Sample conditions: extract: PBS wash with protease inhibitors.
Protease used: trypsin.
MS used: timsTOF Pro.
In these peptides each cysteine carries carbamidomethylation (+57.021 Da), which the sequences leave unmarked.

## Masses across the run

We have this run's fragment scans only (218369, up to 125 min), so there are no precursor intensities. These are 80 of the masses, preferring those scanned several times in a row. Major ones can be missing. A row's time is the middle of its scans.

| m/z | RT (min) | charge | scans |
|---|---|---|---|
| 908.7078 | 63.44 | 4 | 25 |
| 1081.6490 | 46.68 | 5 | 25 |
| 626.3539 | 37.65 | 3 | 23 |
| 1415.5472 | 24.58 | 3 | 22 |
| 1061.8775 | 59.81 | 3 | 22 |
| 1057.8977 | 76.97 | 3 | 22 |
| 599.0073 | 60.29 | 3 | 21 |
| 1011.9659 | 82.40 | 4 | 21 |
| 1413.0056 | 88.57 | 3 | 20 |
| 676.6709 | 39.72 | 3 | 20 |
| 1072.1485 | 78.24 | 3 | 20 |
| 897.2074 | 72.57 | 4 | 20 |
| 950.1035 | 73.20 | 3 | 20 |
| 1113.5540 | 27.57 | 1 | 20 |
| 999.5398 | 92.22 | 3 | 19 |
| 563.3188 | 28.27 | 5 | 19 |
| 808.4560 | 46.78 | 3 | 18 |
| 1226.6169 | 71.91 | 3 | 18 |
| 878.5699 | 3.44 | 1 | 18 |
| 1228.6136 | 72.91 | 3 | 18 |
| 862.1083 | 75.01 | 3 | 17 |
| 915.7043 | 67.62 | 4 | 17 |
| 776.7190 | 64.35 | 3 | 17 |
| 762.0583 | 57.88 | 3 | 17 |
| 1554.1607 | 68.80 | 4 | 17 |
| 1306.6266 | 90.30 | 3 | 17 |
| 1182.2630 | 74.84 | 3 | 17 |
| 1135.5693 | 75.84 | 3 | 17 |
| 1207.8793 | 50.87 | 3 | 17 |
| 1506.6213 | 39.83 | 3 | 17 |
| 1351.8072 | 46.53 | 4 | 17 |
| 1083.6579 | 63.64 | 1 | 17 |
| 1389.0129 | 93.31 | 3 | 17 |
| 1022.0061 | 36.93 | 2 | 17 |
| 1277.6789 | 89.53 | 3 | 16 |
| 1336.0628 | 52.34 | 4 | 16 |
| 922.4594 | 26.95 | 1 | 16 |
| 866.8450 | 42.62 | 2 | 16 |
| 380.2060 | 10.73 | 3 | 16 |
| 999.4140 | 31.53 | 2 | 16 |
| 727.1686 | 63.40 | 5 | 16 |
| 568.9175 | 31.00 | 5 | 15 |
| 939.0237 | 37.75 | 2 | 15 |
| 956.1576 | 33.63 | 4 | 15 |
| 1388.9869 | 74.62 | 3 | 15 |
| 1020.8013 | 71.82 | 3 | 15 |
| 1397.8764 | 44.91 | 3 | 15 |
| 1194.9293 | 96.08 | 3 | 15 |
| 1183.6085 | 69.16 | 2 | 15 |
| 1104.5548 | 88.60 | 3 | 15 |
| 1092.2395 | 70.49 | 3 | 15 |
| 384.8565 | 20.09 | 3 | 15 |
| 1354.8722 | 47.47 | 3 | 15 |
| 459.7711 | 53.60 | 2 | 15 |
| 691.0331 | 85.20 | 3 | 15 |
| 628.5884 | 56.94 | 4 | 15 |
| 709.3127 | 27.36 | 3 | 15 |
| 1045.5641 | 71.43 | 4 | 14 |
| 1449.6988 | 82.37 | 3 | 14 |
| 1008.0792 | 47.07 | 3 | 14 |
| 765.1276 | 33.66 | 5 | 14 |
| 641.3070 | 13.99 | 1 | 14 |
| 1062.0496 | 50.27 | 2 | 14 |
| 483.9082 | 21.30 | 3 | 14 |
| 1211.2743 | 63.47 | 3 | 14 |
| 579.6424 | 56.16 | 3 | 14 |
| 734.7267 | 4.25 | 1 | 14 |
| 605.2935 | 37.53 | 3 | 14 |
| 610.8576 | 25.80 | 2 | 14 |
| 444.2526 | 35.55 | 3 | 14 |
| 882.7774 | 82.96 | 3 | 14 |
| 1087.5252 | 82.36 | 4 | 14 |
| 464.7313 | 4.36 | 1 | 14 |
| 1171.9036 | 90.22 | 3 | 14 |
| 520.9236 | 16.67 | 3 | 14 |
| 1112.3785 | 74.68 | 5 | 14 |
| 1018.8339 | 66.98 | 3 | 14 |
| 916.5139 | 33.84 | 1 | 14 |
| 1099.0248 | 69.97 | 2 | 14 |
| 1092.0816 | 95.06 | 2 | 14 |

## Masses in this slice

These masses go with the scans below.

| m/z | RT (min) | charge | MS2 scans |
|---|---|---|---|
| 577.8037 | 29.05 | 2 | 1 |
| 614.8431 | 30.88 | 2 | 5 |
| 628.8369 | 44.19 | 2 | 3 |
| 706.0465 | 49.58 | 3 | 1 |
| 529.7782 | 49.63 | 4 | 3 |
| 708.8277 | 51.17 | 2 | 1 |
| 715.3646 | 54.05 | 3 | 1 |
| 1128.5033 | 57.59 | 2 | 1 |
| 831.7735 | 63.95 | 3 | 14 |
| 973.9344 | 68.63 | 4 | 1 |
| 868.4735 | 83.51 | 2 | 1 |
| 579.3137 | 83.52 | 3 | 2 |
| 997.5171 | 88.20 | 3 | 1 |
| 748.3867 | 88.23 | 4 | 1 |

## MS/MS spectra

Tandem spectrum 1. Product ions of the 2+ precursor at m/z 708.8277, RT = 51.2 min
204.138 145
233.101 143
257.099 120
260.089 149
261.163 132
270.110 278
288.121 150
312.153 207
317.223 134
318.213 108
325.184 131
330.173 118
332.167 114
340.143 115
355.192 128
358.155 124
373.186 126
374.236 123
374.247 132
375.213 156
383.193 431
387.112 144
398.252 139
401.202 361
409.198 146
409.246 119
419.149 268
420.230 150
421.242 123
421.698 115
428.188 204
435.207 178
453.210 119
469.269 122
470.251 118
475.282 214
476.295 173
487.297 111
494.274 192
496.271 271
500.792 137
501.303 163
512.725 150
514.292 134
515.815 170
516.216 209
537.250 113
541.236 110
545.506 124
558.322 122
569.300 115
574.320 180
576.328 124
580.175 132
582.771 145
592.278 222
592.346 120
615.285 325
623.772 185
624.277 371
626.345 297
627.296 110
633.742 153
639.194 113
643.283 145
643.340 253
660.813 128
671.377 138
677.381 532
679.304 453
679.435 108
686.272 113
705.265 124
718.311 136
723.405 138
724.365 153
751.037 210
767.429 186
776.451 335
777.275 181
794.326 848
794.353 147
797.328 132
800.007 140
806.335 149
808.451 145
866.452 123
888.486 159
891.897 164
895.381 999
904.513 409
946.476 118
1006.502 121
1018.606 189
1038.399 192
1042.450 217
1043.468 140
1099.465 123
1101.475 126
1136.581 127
Marked peaks: 204.138 (y2 +GK), 317.223 (y3 +I), 592.278 (y5 +DC), 679.304 (y6 +S), 794.326 (y7 +D), 895.381 (y8 +T), 1042.450 (y9 +F), 1099.465 (y10 +G), 623.772 (y11++ +F), 512.725 (y9-H2O++), 541.236 (y10-H2O++)
Candidate: GIFGFTDSDCIGK [firm]

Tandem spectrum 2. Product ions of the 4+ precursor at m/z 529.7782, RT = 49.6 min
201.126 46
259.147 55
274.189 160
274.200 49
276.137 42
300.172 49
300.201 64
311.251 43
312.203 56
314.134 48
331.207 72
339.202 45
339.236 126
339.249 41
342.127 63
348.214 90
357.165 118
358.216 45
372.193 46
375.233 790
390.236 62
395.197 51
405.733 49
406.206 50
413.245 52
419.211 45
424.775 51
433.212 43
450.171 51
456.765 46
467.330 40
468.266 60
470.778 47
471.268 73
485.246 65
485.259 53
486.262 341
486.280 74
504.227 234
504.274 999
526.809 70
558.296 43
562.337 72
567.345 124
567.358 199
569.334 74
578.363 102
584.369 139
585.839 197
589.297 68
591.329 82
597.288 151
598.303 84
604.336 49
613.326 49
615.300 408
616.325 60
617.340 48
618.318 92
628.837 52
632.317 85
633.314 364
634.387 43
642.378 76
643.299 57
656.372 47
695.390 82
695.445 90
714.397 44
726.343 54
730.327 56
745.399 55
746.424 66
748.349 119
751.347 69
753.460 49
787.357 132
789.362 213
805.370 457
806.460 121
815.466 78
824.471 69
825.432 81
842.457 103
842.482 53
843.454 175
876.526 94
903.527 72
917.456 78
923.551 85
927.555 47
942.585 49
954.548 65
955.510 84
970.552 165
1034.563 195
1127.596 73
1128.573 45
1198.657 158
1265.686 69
Marked peaks: 274.189 (y2 +VR), 375.233 (y3 +T), 504.274 (y4 +E), 633.314 (y5 +E), 748.349 (y6 +D), 805.370 (y7 +G), 597.288 (y10++ +QFL), 567.345 (b5), 695.445 (b6 +K), 923.551 (b8 +PM), 1198.657 (b10 +QF), 656.372 (b11++ +L), 486.262 (y4-H2O), 615.300 (y5-H2O), 730.327 (y6-H2O), 787.357 (y7-H2O), 339.202 (b3-H2O), 1034.563 (b9-NH3), 591.329 (b10-NH3++), 201.126 (a2), 339.236 (int(LKP)), 467.330 (int(KPIK)), 504.227 (int(PMQF)), 695.390 (int(PIKPMQ))
Candidate: DLKPIKPMQFLGDEETVR [firm]

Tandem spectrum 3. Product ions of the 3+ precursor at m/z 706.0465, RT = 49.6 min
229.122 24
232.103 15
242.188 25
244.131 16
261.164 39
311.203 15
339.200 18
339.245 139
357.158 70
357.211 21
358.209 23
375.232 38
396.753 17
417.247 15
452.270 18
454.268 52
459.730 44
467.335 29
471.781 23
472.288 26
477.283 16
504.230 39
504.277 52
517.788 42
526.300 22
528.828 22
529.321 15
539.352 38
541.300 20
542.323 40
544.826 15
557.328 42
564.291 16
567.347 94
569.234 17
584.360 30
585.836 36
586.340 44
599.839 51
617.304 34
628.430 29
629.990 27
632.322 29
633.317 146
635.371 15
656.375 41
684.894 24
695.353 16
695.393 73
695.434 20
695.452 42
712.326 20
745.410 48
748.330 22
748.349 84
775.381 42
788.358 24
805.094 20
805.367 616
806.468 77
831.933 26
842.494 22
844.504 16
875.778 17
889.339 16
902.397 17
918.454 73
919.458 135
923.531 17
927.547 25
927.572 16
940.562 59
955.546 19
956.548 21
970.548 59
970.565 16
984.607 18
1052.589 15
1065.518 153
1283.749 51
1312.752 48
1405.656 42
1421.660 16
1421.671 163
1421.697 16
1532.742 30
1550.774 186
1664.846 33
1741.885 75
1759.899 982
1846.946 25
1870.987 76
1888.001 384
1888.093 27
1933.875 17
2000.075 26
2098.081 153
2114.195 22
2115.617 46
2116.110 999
The same neutral mass as scan 2, in a different charge state and at about the same time. The peaks in common include that scan's b6, b8, b11++, y3, y4, y5, y6 and y7.
Marked peaks: 375.232 (y3 +TVR), 504.277 (y4 +E), 633.317 (y5 +E), 748.349 (y6 +D), 805.367 (y7 +G), 918.454 (y8 +L), 459.730 (y8++), 1065.518 (y9 +F), 1421.671 (y12 +PMQ), 775.381 (y13++ +K), 831.933 (y14++ +I), 1759.899 (y15 +P), 1888.001 (y16 +K), 229.122 (b2 +DL), 357.211 (b3 +K), 454.268 (b4 +P), 567.347 (b5 +I), 695.452 (b6 +K), 396.753 (b7++ +P), 923.531 (b8 +M), 526.300 (b9++ +Q), 599.839 (b10++ +F), 656.375 (b11++ +L), 684.894 (b12++ +G), 1741.885 (b15 +DEE), 358.209 (y3-NH3), 244.131 (y4-NH3++), 788.358 (y7-NH3), 1532.742 (y13-NH3), 1870.987 (y16-NH3), 339.200 (b3-H2O), 517.788 (b9-NH3++), 539.352 (a5), 2116.110 (precursor), 242.188 (int(LK)), 357.158 (int(PMQ)), 467.335 (int(KPIK)), 504.230 (int(PMQF)), 695.393 (int(PIKPMQ))
Candidate: DLKPIKPMQFLGDEETVR [firm]

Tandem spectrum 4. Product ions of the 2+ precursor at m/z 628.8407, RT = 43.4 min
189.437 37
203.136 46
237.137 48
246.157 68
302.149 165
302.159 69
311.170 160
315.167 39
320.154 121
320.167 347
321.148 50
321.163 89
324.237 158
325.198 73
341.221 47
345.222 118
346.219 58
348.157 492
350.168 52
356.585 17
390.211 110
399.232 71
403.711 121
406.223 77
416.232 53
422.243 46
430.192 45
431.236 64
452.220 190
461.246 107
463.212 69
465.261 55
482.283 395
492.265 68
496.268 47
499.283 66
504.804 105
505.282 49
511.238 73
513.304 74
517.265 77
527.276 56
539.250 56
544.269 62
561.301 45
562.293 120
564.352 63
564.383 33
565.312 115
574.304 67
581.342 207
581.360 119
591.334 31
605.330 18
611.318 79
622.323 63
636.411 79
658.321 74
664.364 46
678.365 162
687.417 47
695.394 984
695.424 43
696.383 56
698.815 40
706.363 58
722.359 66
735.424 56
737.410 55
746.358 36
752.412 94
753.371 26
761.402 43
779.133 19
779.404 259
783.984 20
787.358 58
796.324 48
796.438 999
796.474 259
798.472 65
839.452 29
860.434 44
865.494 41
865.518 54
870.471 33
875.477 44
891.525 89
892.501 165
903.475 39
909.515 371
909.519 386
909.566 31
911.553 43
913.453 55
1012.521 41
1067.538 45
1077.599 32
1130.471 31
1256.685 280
Marked peaks: 246.157 (y2 +AR), 345.222 (y3 +V), 482.283 (y4 +H), 581.360 (y5 +V), 695.394 (y6 +N), 796.438 (y7 +T), 909.519 (y8 +I), 504.804 (y9++ +V), 348.157 (b3 +(+27.99)-YGV), 461.246 (b4 +I), 562.293 (b5 +T), 465.261 (y4-NH3), 678.365 (y6-NH3), 779.404 (y7-NH3), 390.211 (y7-NH3++), 891.525 (y8-H2O), 892.501 (y8-NH3), 544.269 (b5-H2O), 658.321 (b6-H2O), 320.154 (a3), 1256.685 (precursor), 237.137 (int(VH)), 315.167 (int(TNV))
Candidate: (+27.99)-YGVITNVHVAR [good]

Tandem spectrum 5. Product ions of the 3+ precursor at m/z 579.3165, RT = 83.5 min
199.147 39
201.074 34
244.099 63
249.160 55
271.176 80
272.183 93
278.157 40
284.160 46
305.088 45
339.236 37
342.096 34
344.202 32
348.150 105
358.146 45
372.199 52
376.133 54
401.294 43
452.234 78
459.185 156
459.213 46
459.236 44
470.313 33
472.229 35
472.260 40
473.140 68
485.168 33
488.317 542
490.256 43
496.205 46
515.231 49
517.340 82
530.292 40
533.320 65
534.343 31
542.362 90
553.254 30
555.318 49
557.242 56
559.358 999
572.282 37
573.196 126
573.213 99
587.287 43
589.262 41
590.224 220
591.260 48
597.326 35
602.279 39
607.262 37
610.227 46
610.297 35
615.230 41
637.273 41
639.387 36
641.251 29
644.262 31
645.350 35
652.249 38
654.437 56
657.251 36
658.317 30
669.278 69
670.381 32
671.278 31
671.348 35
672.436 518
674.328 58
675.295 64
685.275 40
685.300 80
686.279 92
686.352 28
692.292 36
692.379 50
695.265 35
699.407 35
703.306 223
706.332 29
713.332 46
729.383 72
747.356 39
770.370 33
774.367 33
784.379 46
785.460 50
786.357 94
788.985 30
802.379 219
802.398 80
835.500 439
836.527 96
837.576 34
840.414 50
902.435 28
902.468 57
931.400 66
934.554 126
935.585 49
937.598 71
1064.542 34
Marked peaks: 401.294 (y3 +LIR), 488.317 (y4 +S), 559.358 (y5 +A), 672.436 (y6 +L), 835.500 (y7 +Y), 934.554 (y8 +V), 639.387 (y11++ +MLV), 459.185 (b4), 590.224 (b5 +M), 703.306 (b6 +L), 802.379 (b7 +V), 271.176 (y2-NH3), 470.313 (y4-H2O), 654.437 (y6-H2O), 573.196 (b5-NH3), 685.300 (b6-H2O), 686.279 (b6-NH3), 784.379 (b7-H2O), 344.202 (int(MLV)), 472.260 (int(QMLV))
Candidate: TNDQMLVVYLASLIR [firm]

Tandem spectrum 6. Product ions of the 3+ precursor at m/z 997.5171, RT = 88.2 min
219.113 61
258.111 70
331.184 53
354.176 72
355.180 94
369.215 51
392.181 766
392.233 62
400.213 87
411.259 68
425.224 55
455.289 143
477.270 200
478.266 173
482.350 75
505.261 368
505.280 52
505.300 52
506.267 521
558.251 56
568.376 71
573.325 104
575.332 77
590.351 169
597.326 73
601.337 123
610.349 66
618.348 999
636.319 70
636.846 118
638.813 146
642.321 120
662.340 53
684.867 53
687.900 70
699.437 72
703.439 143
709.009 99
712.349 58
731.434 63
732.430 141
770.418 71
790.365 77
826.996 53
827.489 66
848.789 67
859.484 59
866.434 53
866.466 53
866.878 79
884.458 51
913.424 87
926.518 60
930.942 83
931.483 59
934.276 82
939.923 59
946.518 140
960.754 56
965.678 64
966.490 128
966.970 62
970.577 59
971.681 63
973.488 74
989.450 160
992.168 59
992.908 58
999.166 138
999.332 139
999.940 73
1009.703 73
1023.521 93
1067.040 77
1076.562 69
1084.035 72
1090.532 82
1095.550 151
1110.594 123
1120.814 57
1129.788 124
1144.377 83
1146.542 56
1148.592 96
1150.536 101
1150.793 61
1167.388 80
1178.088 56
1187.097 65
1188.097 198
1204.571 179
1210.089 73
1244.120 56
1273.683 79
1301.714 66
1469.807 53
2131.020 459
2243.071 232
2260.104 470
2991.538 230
Marked peaks: 1146.542 (y9), 866.434 (y15++), 930.942 (y16++ +E), 966.490 (y17++ +A), 2260.104 (y20 +QSL), 1187.097 (y21++ +L), 392.181 (b3 +LYD), 505.261 (b4 +I), 618.348 (b5 +I), 731.434 (b6 +L), 859.484 (b7 +Q), 946.518 (b8 +S), 505.280 (y4-H2O), 506.267 (y4-NH3), 2243.071 (y20-NH3), 1178.088 (y21-H2O++), 477.270 (a4), 590.351 (a5), 703.439 (a6)
Candidate: LYDIILQSLAELSSLQGLEEDHTFQK [good]

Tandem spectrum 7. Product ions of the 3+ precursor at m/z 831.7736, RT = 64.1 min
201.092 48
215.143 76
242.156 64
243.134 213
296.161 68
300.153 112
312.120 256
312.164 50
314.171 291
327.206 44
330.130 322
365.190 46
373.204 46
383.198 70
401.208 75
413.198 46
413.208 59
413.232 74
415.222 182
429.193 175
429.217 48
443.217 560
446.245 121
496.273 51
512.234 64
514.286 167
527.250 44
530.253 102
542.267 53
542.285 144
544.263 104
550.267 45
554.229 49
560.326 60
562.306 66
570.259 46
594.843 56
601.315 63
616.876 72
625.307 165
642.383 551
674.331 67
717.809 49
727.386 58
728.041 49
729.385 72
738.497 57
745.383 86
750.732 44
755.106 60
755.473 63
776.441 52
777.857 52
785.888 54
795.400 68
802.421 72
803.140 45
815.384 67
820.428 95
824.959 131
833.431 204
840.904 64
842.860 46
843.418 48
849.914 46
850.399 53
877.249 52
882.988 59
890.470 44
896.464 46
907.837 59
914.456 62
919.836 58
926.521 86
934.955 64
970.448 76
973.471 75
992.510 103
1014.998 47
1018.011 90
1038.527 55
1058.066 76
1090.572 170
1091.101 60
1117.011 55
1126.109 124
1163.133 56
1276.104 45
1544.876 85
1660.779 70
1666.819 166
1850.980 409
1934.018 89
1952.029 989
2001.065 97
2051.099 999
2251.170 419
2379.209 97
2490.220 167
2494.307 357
Marked peaks: none
Candidate: unidentified

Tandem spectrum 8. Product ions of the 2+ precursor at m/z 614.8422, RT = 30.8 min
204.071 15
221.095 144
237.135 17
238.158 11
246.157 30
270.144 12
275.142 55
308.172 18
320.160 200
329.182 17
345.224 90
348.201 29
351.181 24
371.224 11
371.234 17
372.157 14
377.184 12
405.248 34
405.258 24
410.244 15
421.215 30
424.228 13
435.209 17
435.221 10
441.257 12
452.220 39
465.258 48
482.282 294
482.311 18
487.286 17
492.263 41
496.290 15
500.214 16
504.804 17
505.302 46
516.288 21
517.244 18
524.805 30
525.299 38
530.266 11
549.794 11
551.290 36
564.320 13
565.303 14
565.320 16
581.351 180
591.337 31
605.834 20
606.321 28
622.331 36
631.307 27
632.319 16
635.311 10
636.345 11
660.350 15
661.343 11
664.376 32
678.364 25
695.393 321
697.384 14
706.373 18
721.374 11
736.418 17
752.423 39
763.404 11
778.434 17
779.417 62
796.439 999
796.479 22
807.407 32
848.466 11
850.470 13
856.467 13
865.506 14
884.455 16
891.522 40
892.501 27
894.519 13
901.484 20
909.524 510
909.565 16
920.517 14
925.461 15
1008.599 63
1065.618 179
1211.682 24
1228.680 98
Compared with scan 4, this peptide measures about 28.00 Da lighter. Recurring here: that scan's y2, y3, y4, y5, y6, y7, y8 and y9++. Moved by the same mass: scan 4's b3 to 320.160.
Marked peaks: 246.157 (y2 +AR), 345.224 (y3 +V), 482.282 (y4 +H), 581.351 (y5 +V), 695.393 (y6 +N), 348.201 (y6++), 796.439 (y7 +T), 909.524 (y8 +I), 1008.599 (y9 +V), 504.804 (y9++), 1065.618 (y10 +G), 221.095 (b2 +YG), 320.160 (b3 +V), 884.455 (b8), 492.263 (b9++ +V), 465.258 (y4-NH3), 564.320 (y5-NH3), 678.364 (y6-NH3), 778.434 (y7-H2O), 779.417 (y7-NH3), 891.522 (y8-H2O), 892.501 (y8-NH3), 496.290 (y9-NH3++), 524.805 (y10-NH3++), 516.288 (b5-H2O), 631.307 (b6-NH3), 856.467 (a8), 605.834 (precursor-H2O++), 606.321 (precursor-NH3++), 1228.680 (precursor), 237.135 (int(VH)), 308.172 (int(HVA)), 329.182 (int(ITN))
Candidate: YGVITNVHVAR [firm]

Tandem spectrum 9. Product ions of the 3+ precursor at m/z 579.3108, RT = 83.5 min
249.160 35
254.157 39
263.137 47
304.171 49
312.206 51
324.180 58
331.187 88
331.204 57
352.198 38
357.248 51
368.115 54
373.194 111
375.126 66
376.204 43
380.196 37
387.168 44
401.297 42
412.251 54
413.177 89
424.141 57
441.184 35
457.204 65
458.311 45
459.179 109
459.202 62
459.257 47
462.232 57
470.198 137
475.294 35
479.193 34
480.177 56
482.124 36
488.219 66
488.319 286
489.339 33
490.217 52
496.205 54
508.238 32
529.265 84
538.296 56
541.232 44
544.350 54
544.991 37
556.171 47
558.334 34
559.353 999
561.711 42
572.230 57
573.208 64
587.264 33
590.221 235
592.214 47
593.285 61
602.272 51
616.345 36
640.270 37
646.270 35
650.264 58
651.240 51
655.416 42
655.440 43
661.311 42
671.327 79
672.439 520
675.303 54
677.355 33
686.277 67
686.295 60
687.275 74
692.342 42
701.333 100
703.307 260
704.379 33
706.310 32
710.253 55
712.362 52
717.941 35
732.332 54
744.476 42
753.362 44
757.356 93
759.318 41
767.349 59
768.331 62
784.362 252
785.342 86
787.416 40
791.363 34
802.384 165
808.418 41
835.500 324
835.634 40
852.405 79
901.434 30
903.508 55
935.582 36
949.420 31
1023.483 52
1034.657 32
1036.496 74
Same precursor as scan 5 and at about the same time. Recurring here: scan 5's b4, b5, b6, b7, y4, y5, y6 and y7.
Marked peaks: 488.319 (y4), 559.353 (y5 +A), 672.439 (y6 +L), 835.500 (y7 +Y), 459.179 (b4), 590.221 (b5 +M), 703.307 (b6 +L), 802.384 (b7 +V), 901.434 (b8 +V), 655.416 (y6-NH3), 573.208 (b5-NH3), 686.277 (b6-NH3), 784.362 (b7-H2O), 785.342 (b7-NH3), 263.137 (int(VY))
Candidate: TNDQMLVVYLASLIR [good]

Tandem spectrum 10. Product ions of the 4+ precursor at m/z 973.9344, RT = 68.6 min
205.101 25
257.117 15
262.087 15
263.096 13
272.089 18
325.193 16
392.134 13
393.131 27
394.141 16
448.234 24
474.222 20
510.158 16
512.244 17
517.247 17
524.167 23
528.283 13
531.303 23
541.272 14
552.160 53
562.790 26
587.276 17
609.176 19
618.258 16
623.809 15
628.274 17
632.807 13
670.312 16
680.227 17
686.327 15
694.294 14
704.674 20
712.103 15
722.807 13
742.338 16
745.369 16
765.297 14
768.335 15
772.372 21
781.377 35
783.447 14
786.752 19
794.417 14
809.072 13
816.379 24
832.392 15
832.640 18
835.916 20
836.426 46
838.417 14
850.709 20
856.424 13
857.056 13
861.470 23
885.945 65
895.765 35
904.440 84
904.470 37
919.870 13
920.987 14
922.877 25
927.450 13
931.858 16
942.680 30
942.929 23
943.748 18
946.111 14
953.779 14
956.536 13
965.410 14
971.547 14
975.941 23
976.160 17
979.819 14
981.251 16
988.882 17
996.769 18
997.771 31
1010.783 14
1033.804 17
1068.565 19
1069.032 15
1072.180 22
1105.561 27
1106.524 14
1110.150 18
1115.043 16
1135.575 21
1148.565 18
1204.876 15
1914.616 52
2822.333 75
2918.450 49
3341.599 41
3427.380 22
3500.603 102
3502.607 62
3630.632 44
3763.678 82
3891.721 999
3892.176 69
Marked peaks: 448.234 (y3 +CLR), 904.440 (y7), 885.945 (y15++), 704.674 (y18+++ +GHF), 895.765 (y23+++), 2822.333 (y24 +H), 3341.599 (y29), 3630.632 (y31 +EC), 392.134 (b3 +MME), 552.160 (b4 +C), 609.176 (b5 +G), 680.227 (b6 +A), 768.335 (b13++), 919.870 (b16++ +MDG), 512.244 (y8-H2O++), 2918.450 (y25-NH3), 524.167 (a4)
Candidate: MMECGADYLHLDVMDGHFVPN(+0.98)ITFGHPMVECLR [tentative]; else MMECGADYLHLDVMDGHFVPNITFGHPMVECLR selected as M+1 [tentative]

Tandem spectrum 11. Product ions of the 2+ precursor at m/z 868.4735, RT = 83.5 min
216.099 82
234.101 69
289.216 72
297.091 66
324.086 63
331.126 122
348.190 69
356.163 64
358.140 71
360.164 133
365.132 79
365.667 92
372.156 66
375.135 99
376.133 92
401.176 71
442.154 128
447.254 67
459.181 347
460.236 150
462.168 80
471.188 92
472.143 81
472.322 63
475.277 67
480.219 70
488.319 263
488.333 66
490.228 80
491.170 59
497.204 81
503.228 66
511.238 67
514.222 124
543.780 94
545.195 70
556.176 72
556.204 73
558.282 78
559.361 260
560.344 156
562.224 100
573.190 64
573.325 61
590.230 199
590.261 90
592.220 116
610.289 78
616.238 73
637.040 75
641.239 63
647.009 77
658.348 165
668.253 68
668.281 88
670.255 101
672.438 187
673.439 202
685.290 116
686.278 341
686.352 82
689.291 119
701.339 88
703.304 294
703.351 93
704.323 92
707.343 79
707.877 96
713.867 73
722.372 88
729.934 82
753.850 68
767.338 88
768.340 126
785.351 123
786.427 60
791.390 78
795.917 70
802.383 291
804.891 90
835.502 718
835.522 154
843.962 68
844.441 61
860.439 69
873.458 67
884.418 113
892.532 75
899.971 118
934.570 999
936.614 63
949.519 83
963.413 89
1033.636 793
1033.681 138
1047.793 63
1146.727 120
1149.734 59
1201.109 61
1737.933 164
Same neutral mass as scan 5, in a different charge state and at about the same time. Shared peaks include that scan's b5, b6, b7, y4, y5, y6, y7 and y8.
Marked peaks: 488.319 (y4), 559.361 (y5 +A), 672.438 (y6 +L), 835.502 (y7 +Y), 934.570 (y8 +V), 1033.636 (y9 +V), 1146.727 (y10 +L), 216.099 (b2 +TN), 331.126 (b3 +D), 459.181 (b4 +Q), 590.230 (b5 +M), 703.304 (b6 +L), 802.383 (b7 +V), 442.154 (b4-NH3), 573.190 (b5-NH3), 685.290 (b6-H2O), 686.278 (b6-NH3), 785.351 (b7-NH3), 884.418 (b8-NH3), 562.224 (a5), 348.190 (int(YLA)), 375.135 (int(DQM))
Candidate: TNDQMLVVYLASLIR [firm]

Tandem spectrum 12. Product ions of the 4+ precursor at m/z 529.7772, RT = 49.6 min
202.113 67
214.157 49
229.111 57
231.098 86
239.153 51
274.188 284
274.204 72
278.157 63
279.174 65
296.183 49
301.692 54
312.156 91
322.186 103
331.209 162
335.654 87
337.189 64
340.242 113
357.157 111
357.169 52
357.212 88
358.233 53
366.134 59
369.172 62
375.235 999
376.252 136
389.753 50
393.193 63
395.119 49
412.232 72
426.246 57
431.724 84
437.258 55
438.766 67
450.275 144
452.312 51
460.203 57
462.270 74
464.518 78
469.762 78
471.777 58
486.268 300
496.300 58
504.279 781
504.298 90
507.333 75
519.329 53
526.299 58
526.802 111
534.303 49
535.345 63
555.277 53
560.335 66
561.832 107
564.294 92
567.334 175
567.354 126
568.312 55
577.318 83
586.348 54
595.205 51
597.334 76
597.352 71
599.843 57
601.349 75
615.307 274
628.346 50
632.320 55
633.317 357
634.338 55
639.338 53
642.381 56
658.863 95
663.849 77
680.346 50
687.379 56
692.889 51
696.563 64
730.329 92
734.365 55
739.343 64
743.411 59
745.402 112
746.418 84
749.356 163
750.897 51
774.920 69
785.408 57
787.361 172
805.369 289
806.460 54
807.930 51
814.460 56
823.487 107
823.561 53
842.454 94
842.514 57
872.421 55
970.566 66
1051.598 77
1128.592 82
Same precursor as scan 2 and at about the same time. The peaks in common include scan 2's b5, y2, y3, y4, y5 and y7.
Marked peaks: 274.188 (y2 +VR), 375.235 (y3 +T), 504.279 (y4 +E), 633.317 (y5 +E), 805.369 (y7 +GD), 357.212 (b3 +DLK), 567.354 (b5 +PI), 462.270 (b8++ +KPM), 1051.598 (b9 +Q), 526.299 (b9++), 599.843 (b10++ +F), 486.268 (y4-H2O), 615.307 (y5-H2O), 730.329 (y6-H2O), 787.361 (y7-H2O), 357.157 (int(PMQ)), 567.334 (int(PIKPM))
Candidate: DLKPIKPMQFLGDEETVR [firm]

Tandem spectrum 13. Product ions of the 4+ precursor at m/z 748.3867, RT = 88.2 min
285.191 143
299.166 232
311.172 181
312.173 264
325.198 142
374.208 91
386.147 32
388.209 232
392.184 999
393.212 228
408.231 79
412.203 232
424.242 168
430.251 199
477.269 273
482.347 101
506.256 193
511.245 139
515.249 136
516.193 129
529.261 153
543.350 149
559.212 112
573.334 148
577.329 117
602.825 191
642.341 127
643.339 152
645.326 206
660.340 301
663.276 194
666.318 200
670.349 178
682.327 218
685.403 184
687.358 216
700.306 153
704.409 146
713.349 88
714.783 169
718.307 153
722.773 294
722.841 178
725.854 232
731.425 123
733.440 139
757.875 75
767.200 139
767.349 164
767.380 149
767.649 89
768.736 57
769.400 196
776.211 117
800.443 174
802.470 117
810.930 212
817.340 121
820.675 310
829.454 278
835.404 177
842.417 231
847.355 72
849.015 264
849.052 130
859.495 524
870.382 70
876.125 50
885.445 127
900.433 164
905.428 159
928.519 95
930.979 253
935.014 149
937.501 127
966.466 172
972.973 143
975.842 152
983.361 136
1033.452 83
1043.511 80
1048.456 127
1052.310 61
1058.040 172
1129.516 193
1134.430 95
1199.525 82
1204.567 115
The same neutral mass as scan 6, at another charge and at about the same time. Shared peaks include that scan's b3, b6 and b7.
Marked peaks: 660.340 (y5), 1033.452 (y8 +EED), 666.318 (y11++ +QGL), 722.841 (y12++ +L), 511.245 (y13+++ +S), 966.466 (y17++), 392.184 (b3 +LYD), 731.425 (b6 +IIL), 859.495 (b7 +Q), 506.256 (y4-NH3), 642.341 (y5-H2O), 1129.516 (y9-NH3), 757.875 (y13-NH3++), 928.519 (b8-H2O)
Candidate: LYDIILQSLAELSSLQGLEEDHTFQK [good]

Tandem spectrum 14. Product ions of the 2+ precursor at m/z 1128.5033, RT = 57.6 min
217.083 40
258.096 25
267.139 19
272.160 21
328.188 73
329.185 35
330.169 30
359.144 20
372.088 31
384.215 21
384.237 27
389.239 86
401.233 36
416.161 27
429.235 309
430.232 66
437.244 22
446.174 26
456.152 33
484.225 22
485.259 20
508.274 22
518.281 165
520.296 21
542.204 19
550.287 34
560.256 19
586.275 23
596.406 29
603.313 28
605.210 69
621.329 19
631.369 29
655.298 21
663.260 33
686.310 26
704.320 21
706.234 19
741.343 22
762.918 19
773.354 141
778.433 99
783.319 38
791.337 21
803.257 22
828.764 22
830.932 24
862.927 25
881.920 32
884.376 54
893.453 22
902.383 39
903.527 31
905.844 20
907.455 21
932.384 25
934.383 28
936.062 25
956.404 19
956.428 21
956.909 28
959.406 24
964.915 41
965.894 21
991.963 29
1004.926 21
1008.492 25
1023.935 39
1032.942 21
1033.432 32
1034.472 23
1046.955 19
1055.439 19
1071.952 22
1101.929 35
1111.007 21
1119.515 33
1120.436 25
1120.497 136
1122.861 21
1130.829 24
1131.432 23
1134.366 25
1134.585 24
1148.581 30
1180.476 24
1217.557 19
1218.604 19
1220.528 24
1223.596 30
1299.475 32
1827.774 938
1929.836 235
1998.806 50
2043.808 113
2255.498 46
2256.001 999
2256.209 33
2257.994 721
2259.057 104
Marked peaks: 389.239 (y3 +EIK), 518.281 (y4 +E), 631.369 (y5 +L), 778.433 (y6 +F), 893.453 (y7 +D), 1008.492 (y8 +D), 1223.596 (y10 +NT), 1827.774 (y15), 964.915 (y16++ +T), 1071.952 (y18++ +VD), 328.188 (b3 +IVD), 429.235 (b4 +T), 686.310 (b6 +PC), 773.354 (b7 +S), 902.383 (b8 +E), 1033.432 (b9 +M), 956.404 (y16-NH3++), 508.274 (b5-H2O), 884.376 (b8-H2O), 1119.515 (precursor-H2O++), 2256.001 (precursor), 485.259 (int(LEEI)), 956.909 (y16-NH3++ isotope)
Candidate: IVDTPCSEMNTDDFLEEIK [firm]

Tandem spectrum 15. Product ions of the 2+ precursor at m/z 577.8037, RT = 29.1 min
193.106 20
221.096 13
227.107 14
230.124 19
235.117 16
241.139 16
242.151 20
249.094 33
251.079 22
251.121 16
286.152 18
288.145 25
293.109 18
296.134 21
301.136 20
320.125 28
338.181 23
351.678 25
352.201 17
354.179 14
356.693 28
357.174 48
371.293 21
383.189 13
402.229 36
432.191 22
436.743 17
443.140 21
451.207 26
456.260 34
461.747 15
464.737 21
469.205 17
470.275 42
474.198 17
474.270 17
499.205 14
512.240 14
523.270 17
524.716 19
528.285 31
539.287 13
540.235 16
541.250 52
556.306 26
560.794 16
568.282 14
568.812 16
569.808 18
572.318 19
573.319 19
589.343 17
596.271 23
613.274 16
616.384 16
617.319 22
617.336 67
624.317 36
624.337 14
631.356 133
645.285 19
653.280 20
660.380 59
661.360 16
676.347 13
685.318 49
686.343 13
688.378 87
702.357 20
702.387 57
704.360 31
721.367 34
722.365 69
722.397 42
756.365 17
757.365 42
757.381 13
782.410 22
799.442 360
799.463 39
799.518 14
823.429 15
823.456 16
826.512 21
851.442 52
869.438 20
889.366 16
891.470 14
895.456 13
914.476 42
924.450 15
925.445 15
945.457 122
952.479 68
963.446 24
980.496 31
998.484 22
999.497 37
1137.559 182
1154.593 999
Marked peaks: 685.318 (y5), 756.365 (y6 +A), 869.438 (y7 +I), 998.484 (y8 +E), 286.152 (b2 +RE), 470.275 (b4 +IA), 617.336 (b5 +F), 688.378 (b6 +A), 851.442 (b7 +Y), 980.496 (b8 +E), 963.446 (b8-NH3), 589.343 (a5), 660.380 (a6), 1154.593 (precursor)
Candidate: REIAFAYER [good]

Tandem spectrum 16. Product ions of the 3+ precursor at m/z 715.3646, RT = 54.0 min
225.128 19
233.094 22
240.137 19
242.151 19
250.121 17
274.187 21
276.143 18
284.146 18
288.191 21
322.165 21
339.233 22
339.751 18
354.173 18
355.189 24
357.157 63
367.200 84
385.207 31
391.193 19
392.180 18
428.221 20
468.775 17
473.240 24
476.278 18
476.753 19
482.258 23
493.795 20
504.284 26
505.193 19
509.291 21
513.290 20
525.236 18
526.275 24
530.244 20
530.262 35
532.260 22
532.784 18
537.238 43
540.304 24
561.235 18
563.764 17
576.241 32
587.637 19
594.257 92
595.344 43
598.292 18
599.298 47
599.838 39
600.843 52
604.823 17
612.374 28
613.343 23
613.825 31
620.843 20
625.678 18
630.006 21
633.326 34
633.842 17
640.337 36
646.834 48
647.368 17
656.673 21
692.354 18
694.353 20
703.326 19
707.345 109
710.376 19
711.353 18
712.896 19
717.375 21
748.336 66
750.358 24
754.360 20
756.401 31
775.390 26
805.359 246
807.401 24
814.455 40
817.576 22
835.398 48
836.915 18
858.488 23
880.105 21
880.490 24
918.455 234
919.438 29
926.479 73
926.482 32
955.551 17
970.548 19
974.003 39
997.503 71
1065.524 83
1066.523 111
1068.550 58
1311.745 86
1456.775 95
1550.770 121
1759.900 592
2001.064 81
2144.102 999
Compared with scan 3, this peptide measures about 27.95 Da heavier. Recurring here: scan 3's y4, y5, y6, y7, y8, y9, y13++ and y15. Shifted by that mass, divided by the ion's charge: that scan's b10++ to 613.825.
Marked peaks: 274.187 (y2 +VR), 504.284 (y4 +ET), 633.326 (y5 +E), 748.336 (y6 +D), 805.359 (y7 +G), 918.455 (y8 +L), 1065.524 (y9 +F), 711.353 (y12++ +PMQ), 775.390 (y13++ +K), 1759.900 (y15 +PI), 630.006 (y16+++ +K), 2001.064 (y17 +L), 385.207 (b3 +(+27.99)-DLK), 482.258 (b4 +P), 595.344 (b5 +I), 476.278 (b8++ +KPM), 540.304 (b9++ +Q), 613.825 (b10++ +F), 756.401 (b13++ +LGD), 367.200 (b3-H2O), 604.823 (b10-H2O++), 2144.102 (precursor), 357.157 (int(PMQ))
Candidate: (+27.99)-DLKPIKPMQFLGDEETVR [good]

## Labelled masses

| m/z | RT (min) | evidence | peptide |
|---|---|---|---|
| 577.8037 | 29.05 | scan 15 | REIAFAYER |
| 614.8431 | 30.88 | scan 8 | YGVITNVHVAR |
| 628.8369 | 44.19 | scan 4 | (+27.99)-YGVITNVHVAR |
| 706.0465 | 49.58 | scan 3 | DLKPIKPMQFLGDEETVR |
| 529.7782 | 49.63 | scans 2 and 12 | DLKPIKPMQFLGDEETVR |
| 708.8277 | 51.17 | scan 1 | GIFGFTDSDCIGK |
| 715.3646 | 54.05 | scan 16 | (+27.99)-DLKPIKPMQFLGDEETVR |
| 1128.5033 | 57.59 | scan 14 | IVDTPCSEMNTDDFLEEIK |
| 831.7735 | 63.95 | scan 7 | not assigned |
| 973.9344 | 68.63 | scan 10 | MMECGADYLHLDVMDGHFVPN(+0.98)ITFGHPMVECLR (only a guess) |
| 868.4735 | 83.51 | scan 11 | TNDQMLVVYLASLIR |
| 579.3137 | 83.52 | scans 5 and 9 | TNDQMLVVYLASLIR |
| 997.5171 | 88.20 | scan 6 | LYDIILQSLAELSSLQGLEEDHTFQK |
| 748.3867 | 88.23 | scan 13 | LYDIILQSLAELSSLQGLEEDHTFQK |